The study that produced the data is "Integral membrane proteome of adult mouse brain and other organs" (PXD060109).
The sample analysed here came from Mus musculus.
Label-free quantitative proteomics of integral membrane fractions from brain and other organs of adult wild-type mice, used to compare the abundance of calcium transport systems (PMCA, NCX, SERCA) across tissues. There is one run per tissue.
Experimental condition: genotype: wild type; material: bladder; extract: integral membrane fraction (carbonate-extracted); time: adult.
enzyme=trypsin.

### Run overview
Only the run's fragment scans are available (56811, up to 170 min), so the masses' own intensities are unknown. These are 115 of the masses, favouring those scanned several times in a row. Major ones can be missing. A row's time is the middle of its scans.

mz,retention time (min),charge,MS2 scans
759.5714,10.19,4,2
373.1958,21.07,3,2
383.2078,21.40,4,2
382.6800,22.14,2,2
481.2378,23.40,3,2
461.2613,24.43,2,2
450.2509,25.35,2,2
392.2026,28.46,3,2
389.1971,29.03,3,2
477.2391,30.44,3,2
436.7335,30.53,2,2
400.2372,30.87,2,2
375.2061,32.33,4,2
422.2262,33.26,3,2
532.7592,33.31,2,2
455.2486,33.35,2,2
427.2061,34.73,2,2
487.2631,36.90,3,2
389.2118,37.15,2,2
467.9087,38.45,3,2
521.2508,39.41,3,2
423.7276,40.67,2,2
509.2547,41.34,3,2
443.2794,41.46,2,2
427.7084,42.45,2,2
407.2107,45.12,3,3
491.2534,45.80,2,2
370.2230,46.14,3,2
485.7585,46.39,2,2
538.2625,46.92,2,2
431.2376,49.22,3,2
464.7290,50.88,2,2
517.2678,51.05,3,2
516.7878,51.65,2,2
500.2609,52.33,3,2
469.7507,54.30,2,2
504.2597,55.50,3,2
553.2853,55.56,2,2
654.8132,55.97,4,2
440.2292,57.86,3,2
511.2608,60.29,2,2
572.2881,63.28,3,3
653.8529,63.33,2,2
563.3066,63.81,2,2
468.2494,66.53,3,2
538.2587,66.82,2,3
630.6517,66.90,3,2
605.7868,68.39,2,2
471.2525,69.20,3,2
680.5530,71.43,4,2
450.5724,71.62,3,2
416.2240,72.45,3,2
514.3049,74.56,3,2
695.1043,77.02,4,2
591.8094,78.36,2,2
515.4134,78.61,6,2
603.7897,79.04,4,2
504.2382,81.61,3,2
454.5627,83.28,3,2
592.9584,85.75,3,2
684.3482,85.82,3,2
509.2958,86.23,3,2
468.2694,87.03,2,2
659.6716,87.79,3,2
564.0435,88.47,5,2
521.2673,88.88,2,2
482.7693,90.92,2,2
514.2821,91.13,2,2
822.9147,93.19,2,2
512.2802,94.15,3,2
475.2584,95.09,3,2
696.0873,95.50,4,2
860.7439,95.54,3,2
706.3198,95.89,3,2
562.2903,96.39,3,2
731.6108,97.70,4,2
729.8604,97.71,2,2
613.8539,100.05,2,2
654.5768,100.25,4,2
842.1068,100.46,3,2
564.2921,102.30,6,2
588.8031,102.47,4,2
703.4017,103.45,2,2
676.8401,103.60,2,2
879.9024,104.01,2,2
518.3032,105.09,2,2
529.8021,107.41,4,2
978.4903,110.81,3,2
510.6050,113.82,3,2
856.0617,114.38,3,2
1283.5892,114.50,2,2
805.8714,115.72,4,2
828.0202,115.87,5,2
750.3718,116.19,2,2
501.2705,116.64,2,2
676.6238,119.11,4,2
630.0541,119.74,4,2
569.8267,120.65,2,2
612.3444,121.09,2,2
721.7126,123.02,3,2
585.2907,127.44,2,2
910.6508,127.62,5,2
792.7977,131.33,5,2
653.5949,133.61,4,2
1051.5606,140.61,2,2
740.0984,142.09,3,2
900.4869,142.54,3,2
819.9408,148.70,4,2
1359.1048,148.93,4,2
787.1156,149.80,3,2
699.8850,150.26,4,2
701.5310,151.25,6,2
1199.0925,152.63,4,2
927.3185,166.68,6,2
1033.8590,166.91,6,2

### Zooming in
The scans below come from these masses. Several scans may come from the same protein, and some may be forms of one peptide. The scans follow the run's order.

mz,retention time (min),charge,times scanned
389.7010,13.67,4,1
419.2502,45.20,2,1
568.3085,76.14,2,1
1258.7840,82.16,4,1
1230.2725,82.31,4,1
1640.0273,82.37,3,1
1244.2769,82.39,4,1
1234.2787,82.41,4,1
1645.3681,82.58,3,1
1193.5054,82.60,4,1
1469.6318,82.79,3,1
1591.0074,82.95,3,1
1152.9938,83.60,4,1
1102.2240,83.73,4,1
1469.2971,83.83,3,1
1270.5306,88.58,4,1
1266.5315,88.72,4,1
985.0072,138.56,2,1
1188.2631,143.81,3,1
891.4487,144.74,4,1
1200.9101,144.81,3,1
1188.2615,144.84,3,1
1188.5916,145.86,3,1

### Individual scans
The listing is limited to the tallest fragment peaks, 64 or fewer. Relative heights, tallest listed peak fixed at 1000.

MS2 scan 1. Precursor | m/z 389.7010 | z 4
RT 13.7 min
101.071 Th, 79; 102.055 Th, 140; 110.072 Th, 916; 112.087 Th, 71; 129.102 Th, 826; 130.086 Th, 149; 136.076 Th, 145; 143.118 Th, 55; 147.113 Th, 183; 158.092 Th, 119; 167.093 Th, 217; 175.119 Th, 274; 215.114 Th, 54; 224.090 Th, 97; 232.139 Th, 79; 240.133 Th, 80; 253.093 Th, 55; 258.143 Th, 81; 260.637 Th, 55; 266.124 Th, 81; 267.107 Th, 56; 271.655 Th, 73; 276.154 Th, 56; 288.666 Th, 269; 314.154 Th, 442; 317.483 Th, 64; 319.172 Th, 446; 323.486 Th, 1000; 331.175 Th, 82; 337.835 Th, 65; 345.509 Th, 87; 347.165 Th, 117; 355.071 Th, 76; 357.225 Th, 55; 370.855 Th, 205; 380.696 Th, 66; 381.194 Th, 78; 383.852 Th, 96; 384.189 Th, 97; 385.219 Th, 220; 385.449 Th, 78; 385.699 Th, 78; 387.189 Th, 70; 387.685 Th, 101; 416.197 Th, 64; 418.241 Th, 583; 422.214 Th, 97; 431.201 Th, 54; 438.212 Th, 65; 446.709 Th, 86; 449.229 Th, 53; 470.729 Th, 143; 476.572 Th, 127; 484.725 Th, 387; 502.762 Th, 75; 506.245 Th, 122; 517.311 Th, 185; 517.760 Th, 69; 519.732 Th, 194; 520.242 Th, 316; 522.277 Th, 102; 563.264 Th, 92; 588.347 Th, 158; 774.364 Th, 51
Interpreted peaks: imm(E) = 102.055; imm(H) = 110.072; imm(R-NH3) = 112.087; y1-NH3 = 158.092; y1 = 175.119; y2-NH3 = 215.114; y2 = 232.139; internal HD = 253.093; internal H[Carbamidomethyl]A = 266.124; internal EH = 267.107; y3 = 319.172; b7+++ = 323.486; y9+++ = 345.509; b8+++ = 347.165; a3 = 357.225; b3 = 385.219; b6++ = 387.685; y4 = 418.241; y8++ = 449.229; b7++ = 484.725; y5 = 517.311; y9++ = 517.760; b8++ = 520.242; b4 = 522.277; y6 = 588.347; b6 = 774.364
ID: RVEHHDH[Carbamidomethyl]AVVSGR, 80%; else RVEHHD[Carbamidomethyl]HAVVSGR, 5%; else another sequence or form, 15%
Localization is not certain.
Protein: Apoptosis-inducing factor 1, mitochondrial (Aifm1, Q9Z0X1)

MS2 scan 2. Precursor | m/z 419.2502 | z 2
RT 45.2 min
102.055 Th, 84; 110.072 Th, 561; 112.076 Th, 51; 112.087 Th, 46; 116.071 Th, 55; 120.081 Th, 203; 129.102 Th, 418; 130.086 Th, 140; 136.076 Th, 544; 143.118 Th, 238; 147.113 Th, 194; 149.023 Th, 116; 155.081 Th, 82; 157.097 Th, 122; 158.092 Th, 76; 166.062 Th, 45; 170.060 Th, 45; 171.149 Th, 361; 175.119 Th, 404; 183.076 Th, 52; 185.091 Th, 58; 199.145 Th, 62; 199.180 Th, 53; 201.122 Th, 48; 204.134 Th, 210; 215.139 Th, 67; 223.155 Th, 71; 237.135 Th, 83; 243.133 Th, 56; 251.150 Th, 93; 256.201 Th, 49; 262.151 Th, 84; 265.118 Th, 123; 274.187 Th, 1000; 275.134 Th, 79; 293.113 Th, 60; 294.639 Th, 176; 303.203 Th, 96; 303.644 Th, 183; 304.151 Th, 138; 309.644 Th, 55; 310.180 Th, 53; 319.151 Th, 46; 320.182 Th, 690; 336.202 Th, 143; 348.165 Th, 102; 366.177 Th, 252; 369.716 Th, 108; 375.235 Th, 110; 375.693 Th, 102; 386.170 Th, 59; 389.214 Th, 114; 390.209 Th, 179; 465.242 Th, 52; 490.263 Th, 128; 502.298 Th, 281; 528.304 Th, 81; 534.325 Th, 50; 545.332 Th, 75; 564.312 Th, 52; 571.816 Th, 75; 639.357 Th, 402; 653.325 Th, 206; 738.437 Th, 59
Interpreted peaks: imm(H) = 110.072; imm(R-NH3) = 112.087; y1-NH3 = 158.092; a2 = 171.149; y1 = 175.119; b2 = 199.145; internal HL-CO = 223.155; internal VH = 237.135; internal HL = 251.150; y2 = 274.187; y5++ = 320.182; b3 = 336.202; internal HLD = 366.177; y6++ = 369.716; y3 = 389.214; internal VHLD = 465.242; y4 = 502.298; b5 = 564.312; y5 = 639.357
ID: VVHLDVR, 99%
Protein: Apoptosis-inducing factor 1, mitochondrial (Aifm1, Q9Z0X1)

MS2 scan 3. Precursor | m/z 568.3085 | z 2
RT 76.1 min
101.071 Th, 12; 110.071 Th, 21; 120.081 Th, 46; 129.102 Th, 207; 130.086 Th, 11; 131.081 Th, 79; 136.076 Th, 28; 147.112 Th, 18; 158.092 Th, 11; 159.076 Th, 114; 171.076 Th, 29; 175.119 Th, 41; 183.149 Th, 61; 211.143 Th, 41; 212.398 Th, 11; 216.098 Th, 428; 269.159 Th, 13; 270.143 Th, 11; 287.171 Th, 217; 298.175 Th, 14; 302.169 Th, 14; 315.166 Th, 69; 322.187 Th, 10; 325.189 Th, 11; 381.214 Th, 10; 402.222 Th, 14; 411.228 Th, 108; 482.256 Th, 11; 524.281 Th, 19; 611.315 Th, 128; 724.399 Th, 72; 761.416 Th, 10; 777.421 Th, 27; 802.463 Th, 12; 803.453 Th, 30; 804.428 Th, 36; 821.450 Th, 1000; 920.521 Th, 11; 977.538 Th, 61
Interpreted peaks: imm(F) = 120.081; a2 = 131.081; y1-NH3 = 158.092; b2 = 159.076; y1 = 175.119; internal PL-CO = 183.149; internal PL = 211.143; b3 = 216.098; a4 = 287.171; internal PLS = 298.175; internal LST = 302.169; b4 = 315.166; y2 = 322.187; internal AGVP = 325.189; y7-H2O++ = 402.222; y7++ = 411.228; y4 = 524.281; y5 = 611.315; y6 = 724.399; y7-NH3 = 804.428; y7 = 821.450; y8 = 920.521; y9 = 977.538
ID: SAGVPLSTTFR, 99%
Protein: Uroplakin-3a (Upk3a, Q9JKX8)

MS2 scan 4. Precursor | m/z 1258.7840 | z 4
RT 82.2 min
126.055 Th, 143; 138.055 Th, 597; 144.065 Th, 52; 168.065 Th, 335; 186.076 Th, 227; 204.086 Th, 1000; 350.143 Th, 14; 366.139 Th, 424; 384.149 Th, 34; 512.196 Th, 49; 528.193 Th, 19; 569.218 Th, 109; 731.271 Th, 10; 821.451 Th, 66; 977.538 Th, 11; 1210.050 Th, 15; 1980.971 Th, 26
Interpreted peaks: -
ID: unknown

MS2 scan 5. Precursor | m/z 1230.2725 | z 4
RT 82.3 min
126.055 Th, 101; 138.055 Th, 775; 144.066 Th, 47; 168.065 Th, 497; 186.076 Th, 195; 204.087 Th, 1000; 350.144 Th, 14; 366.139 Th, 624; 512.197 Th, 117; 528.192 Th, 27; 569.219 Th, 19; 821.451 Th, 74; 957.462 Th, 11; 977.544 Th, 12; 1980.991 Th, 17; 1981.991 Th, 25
Interpreted peaks: -
ID: unidentified

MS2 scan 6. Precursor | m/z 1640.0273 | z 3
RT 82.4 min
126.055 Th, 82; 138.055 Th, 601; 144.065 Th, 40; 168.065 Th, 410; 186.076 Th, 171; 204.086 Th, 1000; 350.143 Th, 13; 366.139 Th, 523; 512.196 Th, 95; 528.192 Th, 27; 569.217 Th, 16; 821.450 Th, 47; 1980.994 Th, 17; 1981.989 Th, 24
Interpreted peaks: -
ID: unidentified

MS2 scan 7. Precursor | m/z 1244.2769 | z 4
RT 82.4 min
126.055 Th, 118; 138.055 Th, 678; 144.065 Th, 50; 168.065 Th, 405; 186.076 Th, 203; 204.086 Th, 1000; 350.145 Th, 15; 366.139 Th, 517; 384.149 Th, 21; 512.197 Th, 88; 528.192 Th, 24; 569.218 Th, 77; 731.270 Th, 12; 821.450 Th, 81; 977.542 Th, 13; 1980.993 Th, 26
Interpreted peaks: -
ID: not identified

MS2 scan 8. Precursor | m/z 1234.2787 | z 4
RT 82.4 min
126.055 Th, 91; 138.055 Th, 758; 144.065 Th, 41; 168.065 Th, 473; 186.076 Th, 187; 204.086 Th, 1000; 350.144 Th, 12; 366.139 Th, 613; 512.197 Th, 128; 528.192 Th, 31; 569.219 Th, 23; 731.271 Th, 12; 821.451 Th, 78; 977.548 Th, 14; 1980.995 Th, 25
Interpreted peaks: -
ID: unassigned

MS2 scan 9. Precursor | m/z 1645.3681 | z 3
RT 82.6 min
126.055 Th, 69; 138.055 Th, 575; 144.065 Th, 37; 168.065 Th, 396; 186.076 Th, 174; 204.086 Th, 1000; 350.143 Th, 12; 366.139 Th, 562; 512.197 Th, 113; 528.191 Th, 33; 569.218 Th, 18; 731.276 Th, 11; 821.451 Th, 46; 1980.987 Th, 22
Interpreted peaks: -
ID: unknown

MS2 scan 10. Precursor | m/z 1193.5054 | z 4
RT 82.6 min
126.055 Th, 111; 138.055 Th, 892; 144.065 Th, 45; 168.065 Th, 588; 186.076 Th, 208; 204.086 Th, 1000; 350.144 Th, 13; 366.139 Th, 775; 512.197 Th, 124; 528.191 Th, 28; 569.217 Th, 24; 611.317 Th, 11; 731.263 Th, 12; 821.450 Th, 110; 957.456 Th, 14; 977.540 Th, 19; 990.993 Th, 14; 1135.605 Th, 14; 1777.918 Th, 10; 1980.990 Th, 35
Interpreted peaks: ox HexNAc fragment = 138.055; ox HexNAc fragment = 144.065; ox HexNAc-2H2O = 168.065; ox HexNAc-H2O = 186.076; ox HexNAc = 204.086; ox HexHexNAc = 366.139; ox HexHexNAcFuc = 512.197; ox Hex2HexNAc = 528.191; y5 = 611.317; y7 = 821.450; b10 = 957.456; y9 = 977.540; Y1++ = 990.993; y11 = 1135.605; Y0 = 1777.918; Y1 = 1980.990
ID: NVSVQDSAGVPLSTTFR plus an N-glycan near 2993 Da; its composition is open, 90%
Protein: Uroplakin-3a (Upk3a, Q9JKX8)

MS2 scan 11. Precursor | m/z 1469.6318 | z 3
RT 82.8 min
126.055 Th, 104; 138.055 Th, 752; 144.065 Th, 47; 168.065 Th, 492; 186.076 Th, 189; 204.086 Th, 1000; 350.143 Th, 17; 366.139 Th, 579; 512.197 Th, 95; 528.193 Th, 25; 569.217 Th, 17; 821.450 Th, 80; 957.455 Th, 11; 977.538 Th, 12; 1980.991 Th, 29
Interpreted peaks: -
ID: no reliable match

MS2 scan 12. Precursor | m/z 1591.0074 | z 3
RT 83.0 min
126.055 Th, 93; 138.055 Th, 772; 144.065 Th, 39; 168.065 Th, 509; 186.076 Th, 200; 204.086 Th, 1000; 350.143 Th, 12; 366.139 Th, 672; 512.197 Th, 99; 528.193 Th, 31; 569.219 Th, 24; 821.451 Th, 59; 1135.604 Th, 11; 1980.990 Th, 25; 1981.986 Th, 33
Interpreted peaks: -
ID: no confident match

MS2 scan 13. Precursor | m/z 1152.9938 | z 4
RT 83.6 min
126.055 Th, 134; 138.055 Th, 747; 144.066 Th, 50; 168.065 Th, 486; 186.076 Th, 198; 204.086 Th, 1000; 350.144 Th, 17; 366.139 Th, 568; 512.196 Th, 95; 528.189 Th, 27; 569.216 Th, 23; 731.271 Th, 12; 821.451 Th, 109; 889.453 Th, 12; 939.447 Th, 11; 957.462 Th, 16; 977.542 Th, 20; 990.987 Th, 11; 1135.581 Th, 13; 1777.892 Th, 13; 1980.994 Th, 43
Interpreted peaks: -
ID: no peptide assigned

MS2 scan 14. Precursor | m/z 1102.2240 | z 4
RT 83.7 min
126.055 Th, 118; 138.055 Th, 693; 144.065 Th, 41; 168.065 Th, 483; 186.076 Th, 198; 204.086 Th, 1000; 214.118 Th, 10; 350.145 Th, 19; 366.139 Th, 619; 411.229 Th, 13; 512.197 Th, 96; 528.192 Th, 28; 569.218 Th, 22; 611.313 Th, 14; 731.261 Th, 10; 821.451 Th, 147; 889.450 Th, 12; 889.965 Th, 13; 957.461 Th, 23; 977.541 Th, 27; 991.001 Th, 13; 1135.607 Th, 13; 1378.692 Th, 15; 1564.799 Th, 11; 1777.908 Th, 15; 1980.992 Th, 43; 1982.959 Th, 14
Interpreted peaks: ox HexNAc fragment = 138.055; ox HexNAc fragment = 144.065; ox HexNAc-2H2O = 168.065; ox HexNAc-H2O = 186.076; ox HexNAc = 204.086; b2 = 214.118; ox HexHexNAc = 366.139; y7++ = 411.229; ox HexHexNAcFuc = 512.197; ox Hex2HexNAc = 528.192; y5 = 611.313; y7 = 821.451; Y0++ = 889.450; b10 = 957.461; y9 = 977.541; Y1++ = 991.001; y11 = 1135.607; y13 = 1378.692; y15 = 1564.799; Y0 = 1777.908; Y1 = 1980.992
ID: NVSVQDSAGVPLSTTFR with an N-glycan of about 2628 Da, composition not settled, 90%
Protein: Uroplakin-3a (Upk3a, Q9JKX8)

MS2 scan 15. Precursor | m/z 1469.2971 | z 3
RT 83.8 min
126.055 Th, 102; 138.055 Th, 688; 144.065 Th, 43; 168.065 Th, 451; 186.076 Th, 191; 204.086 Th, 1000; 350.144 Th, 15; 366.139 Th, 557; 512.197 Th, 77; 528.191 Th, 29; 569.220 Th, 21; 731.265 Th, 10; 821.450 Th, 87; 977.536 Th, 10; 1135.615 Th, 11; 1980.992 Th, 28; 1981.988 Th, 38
Interpreted peaks: -
ID: unassigned

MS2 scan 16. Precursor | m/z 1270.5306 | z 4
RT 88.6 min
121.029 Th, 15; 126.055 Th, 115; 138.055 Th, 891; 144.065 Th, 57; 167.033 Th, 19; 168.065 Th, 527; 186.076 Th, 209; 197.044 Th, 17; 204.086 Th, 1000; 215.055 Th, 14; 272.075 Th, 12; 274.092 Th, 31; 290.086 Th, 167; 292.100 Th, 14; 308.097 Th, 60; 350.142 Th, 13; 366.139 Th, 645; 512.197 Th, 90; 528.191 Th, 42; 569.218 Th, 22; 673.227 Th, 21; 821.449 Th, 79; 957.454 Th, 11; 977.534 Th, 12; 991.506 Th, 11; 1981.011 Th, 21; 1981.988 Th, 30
Interpreted peaks: -
ID: unassigned

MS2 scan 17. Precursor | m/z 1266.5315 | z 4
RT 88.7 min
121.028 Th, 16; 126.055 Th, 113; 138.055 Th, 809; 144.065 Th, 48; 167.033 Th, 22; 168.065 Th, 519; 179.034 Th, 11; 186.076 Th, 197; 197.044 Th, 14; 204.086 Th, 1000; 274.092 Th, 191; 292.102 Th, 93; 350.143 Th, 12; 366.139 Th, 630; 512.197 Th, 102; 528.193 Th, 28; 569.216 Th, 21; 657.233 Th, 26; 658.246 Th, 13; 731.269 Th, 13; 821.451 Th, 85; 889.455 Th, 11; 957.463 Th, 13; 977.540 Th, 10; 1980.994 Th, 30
Interpreted peaks: -
ID: unknown

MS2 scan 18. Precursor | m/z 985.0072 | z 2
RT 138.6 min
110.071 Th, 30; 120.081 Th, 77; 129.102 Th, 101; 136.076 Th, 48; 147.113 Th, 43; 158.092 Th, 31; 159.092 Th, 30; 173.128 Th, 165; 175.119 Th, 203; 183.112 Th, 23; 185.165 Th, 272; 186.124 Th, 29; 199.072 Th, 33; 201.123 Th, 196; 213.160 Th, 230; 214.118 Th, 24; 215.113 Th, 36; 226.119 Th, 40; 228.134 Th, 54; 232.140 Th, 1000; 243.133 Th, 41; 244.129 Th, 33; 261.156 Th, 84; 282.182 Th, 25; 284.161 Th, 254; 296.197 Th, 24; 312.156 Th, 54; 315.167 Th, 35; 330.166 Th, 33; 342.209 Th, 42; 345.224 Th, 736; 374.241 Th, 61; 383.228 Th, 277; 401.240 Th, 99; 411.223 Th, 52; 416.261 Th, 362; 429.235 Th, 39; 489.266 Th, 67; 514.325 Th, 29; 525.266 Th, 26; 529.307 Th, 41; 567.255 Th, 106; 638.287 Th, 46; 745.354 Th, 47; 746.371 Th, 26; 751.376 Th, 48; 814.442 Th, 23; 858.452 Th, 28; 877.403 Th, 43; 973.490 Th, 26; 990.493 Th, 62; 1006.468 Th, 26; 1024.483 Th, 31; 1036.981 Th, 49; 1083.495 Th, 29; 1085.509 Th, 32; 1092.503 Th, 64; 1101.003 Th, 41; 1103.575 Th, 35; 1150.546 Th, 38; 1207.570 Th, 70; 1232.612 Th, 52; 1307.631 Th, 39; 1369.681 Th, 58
Interpreted peaks: imm(F) = 120.081; y1-NH3 = 158.092; a2 = 173.128; y1 = 175.119; b2-H2O = 183.112; internal VI-CO = 185.165; b2 = 201.123; internal VI = 213.160; y2-NH3 = 215.113; internal IGG = 228.134; y2 = 232.140; internal EL = 243.133; b3-H2O = 284.161; internal SEL-H2O = 312.156; internal SEL = 330.166; y3 = 345.224; b4-H2O = 383.228; b4 = 401.240; y4 = 416.261; b5 = 514.325; y5 = 567.255; y6 = 638.287; y7 = 751.376; b9-H2O = 814.442; y10-H2O = 1006.468
ID: SITVIGGGFLGSELAC[Trioxidation]ALGR, 90%
Protein: Apoptosis-inducing factor 1, mitochondrial (Aifm1, Q9Z0X1)

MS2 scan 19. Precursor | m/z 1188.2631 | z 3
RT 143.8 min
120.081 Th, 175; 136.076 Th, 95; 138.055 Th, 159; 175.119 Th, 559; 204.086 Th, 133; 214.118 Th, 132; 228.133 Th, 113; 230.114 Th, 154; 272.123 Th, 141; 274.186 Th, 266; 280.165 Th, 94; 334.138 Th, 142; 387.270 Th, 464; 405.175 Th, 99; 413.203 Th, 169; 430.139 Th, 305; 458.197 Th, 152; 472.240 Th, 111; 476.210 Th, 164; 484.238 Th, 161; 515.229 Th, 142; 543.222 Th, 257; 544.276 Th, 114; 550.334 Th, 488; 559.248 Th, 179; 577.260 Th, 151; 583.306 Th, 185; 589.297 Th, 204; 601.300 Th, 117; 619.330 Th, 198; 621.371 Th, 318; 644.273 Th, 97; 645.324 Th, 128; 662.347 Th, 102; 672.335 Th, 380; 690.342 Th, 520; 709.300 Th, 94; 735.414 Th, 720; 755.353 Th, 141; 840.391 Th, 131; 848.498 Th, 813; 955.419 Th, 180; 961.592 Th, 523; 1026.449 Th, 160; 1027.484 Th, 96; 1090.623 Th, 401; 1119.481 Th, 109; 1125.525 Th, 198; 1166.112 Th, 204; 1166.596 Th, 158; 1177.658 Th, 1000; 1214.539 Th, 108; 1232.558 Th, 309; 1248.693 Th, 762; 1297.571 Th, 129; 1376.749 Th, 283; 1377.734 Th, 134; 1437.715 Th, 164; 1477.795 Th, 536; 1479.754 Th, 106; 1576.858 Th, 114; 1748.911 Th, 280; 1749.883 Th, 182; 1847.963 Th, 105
Interpreted peaks: imm(F) = 120.081; imm(Y) = 136.076; y1 = 175.119; b3 = 214.118; internal LN = 228.133; internal TQ = 230.114; internal VGD = 272.123; y2 = 274.186; internal AFD = 334.138; y3 = 387.270; internal AAFD = 405.175; internal DLPS = 413.203; internal PC[Carbamidomethyl]GD = 430.139; b5-H2O = 458.197; b5 = 476.210; internal PSLDA = 484.238; internal PC[Carbamidomethyl]GDL = 543.222; y4 = 550.334; internal PSLDAV = 583.306; b6 = 589.297; y5 = 621.371; a7 = 662.347; b7-H2O = 672.335; b7 = 690.342; y6 = 735.414; y7 = 848.498; y9 = 1090.623; b11 = 1119.481; y22++ = 1166.112; y10 = 1177.658; b12-H2O = 1214.539; b12 = 1232.558; y11 = 1248.693; y12 = 1376.749; y13 = 1477.795; y14 = 1576.858; y16 = 1748.911
ID: AAAFDLTPC[Carbamidomethyl]GDLPSLDAVGDVTQASEILNAYLVR, 99%
Protein: Uroplakin-3a (Upk3a, Q9JKX8)

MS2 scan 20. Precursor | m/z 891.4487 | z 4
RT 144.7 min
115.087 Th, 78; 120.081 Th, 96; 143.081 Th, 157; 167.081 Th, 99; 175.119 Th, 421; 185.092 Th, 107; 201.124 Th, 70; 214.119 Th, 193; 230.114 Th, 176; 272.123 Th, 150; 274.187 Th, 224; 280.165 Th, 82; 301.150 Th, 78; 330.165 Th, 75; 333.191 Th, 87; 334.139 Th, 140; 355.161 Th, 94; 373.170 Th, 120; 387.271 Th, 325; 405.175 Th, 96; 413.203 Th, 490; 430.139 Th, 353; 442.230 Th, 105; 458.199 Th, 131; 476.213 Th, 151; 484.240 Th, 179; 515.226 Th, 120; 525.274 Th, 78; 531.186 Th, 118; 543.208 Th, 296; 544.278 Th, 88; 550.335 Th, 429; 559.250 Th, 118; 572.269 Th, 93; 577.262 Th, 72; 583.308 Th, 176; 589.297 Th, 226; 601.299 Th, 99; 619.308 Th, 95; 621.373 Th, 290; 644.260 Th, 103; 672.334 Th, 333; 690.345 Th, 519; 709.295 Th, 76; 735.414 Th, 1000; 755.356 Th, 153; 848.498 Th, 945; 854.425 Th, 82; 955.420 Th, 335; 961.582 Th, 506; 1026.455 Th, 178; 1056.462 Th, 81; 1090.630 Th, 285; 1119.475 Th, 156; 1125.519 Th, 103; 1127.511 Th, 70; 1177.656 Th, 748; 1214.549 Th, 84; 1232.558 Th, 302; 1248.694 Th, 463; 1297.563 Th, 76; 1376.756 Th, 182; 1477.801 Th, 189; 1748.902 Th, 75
Same neutral mass as scan 19, in a different charge state. The peaks in common include scan 19's y6, y7, y9, y10, y11, y12, y13 and y16.
Interpreted peaks: a2 = 115.087; imm(F) = 120.081; b2 = 143.081; internal PS-H2O = 167.081; y1 = 175.119; internal PS = 185.092; internal SL = 201.124; b3 = 214.119; internal TQ = 230.114; internal VGD = 272.123; y2 = 274.187; internal TQA = 301.150; internal DLT = 330.165; internal AFD = 334.139; internal GDVT = 373.170; y3 = 387.271; internal AAFD = 405.175; internal DLPS = 413.203; internal PC[Carbamidomethyl]GD = 430.139; b5-H2O = 458.199; b5 = 476.213; internal PSLDA = 484.240; y4 = 550.335; internal PSLDAV = 583.308; b6 = 589.297; y5 = 621.373; b7-H2O = 672.334; b7 = 690.345; y6 = 735.414; y7 = 848.498; y8 = 961.582; y9 = 1090.630; b11 = 1119.475; y10 = 1177.656; b12-H2O = 1214.549; b12 = 1232.558; y11 = 1248.694; y12 = 1376.756; y13 = 1477.801; y16 = 1748.902
ID: AAAFDLTPC[Carbamidomethyl]GDLPSLDAVGDVTQASEILNAYLVR, 99%
Protein: Uroplakin-3a (Upk3a, Q9JKX8)

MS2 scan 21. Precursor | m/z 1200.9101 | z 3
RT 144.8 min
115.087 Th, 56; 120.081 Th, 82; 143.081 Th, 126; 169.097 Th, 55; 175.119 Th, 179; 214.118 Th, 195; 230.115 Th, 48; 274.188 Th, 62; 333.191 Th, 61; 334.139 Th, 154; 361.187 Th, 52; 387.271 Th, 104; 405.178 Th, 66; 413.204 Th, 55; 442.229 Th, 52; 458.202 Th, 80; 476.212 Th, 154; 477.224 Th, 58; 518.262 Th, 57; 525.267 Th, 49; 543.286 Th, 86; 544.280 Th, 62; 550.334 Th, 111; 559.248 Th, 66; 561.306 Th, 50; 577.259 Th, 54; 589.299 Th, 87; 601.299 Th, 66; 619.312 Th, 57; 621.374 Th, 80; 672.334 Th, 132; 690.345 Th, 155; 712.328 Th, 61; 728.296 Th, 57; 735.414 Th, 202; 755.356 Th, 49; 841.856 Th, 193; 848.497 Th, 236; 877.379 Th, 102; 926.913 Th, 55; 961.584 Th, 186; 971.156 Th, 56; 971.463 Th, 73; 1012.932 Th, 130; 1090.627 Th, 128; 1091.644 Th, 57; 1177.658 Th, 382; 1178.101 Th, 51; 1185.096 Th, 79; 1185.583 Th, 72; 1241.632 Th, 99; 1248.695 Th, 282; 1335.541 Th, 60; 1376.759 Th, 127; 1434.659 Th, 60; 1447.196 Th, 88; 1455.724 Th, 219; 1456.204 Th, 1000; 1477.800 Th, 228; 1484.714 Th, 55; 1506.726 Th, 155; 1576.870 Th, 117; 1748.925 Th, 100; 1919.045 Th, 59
Interpreted peaks: -
ID: unidentified

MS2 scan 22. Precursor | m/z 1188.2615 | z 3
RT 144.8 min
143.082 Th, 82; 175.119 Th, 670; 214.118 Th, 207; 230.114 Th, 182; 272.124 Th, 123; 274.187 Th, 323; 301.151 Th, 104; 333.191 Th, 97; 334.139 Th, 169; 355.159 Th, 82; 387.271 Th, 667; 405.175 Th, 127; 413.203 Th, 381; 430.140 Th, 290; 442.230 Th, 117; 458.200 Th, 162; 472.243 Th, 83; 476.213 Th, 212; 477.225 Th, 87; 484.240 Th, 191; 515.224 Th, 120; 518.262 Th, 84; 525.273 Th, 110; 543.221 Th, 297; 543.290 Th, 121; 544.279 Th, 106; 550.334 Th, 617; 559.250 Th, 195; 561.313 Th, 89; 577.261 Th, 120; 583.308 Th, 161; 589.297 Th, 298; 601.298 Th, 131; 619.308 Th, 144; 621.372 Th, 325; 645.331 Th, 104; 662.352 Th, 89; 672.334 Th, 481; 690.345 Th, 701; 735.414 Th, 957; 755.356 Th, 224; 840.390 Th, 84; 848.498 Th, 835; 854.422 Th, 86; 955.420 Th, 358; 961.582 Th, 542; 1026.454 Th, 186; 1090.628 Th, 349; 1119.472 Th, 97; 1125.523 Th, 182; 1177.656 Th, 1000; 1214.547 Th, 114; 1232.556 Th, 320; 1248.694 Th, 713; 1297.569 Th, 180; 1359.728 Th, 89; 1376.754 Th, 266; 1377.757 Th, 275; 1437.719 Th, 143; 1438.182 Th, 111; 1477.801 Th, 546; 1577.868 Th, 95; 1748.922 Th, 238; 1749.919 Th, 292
Same neutral mass as scan 20, in a different charge state and at about the same time. Recurring here: scan 20's y7, y8, y9, y10, y11, y12, y13 and y16.
Interpreted peaks: b2 = 143.082; y1 = 175.119; b3 = 214.118; internal TQ = 230.114; internal VGD = 272.124; y2 = 274.187; internal TQA = 301.151; internal AFD = 334.139; y3 = 387.271; internal AAFD = 405.175; internal DLPS = 413.203; internal PC[Carbamidomethyl]GD = 430.140; b5-H2O = 458.200; b5 = 476.213; internal PSLDA = 484.240; internal PC[Carbamidomethyl]GDL = 543.221; y4 = 550.334; internal PSLDAV = 583.308; b6 = 589.297; y5 = 621.372; a7 = 662.352; b7-H2O = 672.334; b7 = 690.345; y6 = 735.414; y7 = 848.498; y8 = 961.582; y9 = 1090.628; b11 = 1119.472; y10 = 1177.656; b12-H2O = 1214.547; b12 = 1232.556; y11 = 1248.694; y12-NH3 = 1359.728; y12 = 1376.754; y12 iso1 = 1377.757; y13 = 1477.801; y16 = 1748.922; y16 iso1 = 1749.919
ID: AAAFDLTPC[Carbamidomethyl]GDLPSLDAVGDVTQASEILNAYLVR, 99%
Protein: Uroplakin-3a (Upk3a, Q9JKX8)

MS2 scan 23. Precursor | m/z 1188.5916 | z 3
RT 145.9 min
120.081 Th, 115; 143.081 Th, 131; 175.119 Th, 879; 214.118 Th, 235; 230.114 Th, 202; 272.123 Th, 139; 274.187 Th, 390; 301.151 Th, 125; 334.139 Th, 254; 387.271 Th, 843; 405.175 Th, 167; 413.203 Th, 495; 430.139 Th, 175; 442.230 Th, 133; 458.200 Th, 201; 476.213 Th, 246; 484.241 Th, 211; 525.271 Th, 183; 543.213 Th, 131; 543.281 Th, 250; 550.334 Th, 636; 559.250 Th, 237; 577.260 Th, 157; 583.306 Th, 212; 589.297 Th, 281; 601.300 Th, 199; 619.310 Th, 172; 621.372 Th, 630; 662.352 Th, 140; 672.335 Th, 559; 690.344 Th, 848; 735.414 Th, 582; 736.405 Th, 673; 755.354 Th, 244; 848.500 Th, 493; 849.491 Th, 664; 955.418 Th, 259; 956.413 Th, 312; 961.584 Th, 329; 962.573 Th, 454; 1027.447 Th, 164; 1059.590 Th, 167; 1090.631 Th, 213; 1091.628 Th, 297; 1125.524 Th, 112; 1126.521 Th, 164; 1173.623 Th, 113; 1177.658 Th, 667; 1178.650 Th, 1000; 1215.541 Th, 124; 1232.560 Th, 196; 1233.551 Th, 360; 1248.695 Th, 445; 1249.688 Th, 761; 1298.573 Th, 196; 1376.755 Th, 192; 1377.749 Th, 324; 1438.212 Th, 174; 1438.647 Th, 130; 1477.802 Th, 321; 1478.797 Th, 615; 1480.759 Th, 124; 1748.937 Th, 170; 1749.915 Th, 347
Interpreted peaks: imm(F) = 120.081; b2 = 143.081; y1 = 175.119; b3 = 214.118; internal VGD = 272.123; y2 = 274.187; internal AFD = 334.139; y3 = 387.271; internal AAFD = 405.175; internal DLPS = 413.203; internal PC[Carbamidomethyl]GD = 430.139; b5-H2O = 458.200; b5 = 476.213; internal PSLDA = 484.241; y4 = 550.334; internal PSLDAV = 583.306; b6 = 589.297; y5 = 621.372; a7 = 662.352; b7-H2O = 672.335; b7 = 690.344; y6 = 735.414; y7 = 848.500; y8 = 961.584; y9 = 1090.631; y10 = 1177.658; b12 = 1232.560; y11 = 1248.695; y12 = 1377.749; y13 = 1478.797; y16 = 1749.915
ID: AAAFDLTPC[Carbamidomethyl]GDLPSLDAVGDVTQ[Deamidated]ASEILNAYLVR, 35%; else AAAFDLTPC[Carbamidomethyl]GDLPSLDAVGDVTQASEILNAYLVR isolated at M+1, 10%; else another sequence or form, 55%
Protein: Uroplakin-3a (Upk3a, Q9JKX8), if the peptide is right

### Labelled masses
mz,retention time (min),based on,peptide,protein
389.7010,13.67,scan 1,RVEHHDH[Carbamidomethyl]AVVSGR (site uncertain),Aifm1
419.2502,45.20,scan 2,VVHLDVR,Aifm1
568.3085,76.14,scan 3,SAGVPLSTTFR,Upk3a
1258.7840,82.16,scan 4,unknown,-
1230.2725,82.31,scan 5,unknown,-
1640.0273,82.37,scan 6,unknown,-
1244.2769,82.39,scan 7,unknown,-
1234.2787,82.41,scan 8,unknown,-
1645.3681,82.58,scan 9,unknown,-
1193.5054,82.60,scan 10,"NVSVQDSAGVPLSTTFR, glycosylated (about 2993 Da of glycan, composition uncertain)",Upk3a
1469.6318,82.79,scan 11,unknown,-
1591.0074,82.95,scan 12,unknown,-
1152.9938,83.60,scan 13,unknown,-
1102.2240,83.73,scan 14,"NVSVQDSAGVPLSTTFR with an N-glycan of about 2628 Da, composition not settled",Upk3a
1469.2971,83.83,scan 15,unknown,-
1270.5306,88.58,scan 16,unknown,-
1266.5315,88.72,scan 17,unknown,-
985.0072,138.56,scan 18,SITVIGGGFLGSELAC[Trioxidation]ALGR,Aifm1
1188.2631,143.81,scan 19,AAAFDLTPC[Carbamidomethyl]GDLPSLDAVGDVTQASEILNAYLVR,Upk3a
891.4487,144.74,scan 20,AAAFDLTPC[Carbamidomethyl]GDLPSLDAVGDVTQASEILNAYLVR,Upk3a
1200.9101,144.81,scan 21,unknown,-
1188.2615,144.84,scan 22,AAAFDLTPC[Carbamidomethyl]GDLPSLDAVGDVTQASEILNAYLVR,Upk3a
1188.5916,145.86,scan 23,AAAFDLTPC[Carbamidomethyl]GDLPSLDAVGDVTQ[Deamidated]ASEILNAYLVR (only a guess),"Upk3a, if the peptide is right"

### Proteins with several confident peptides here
- Scans 1, 2 and 18: 3 peptides of Apoptosis-inducing factor 1, mitochondrial (Aifm1, Q9Z0X1). These scans cover residues 232-238, 301-320 and 450-462 of its 612 residues.
- Scans 3, 10, 14, 19, 20 and 22: 3 peptides of Uroplakin-3a (Upk3a, Q9JKX8). These scans cover residues 74-90 and 102-135 of its 287 residues. Scan 23 may belong here too.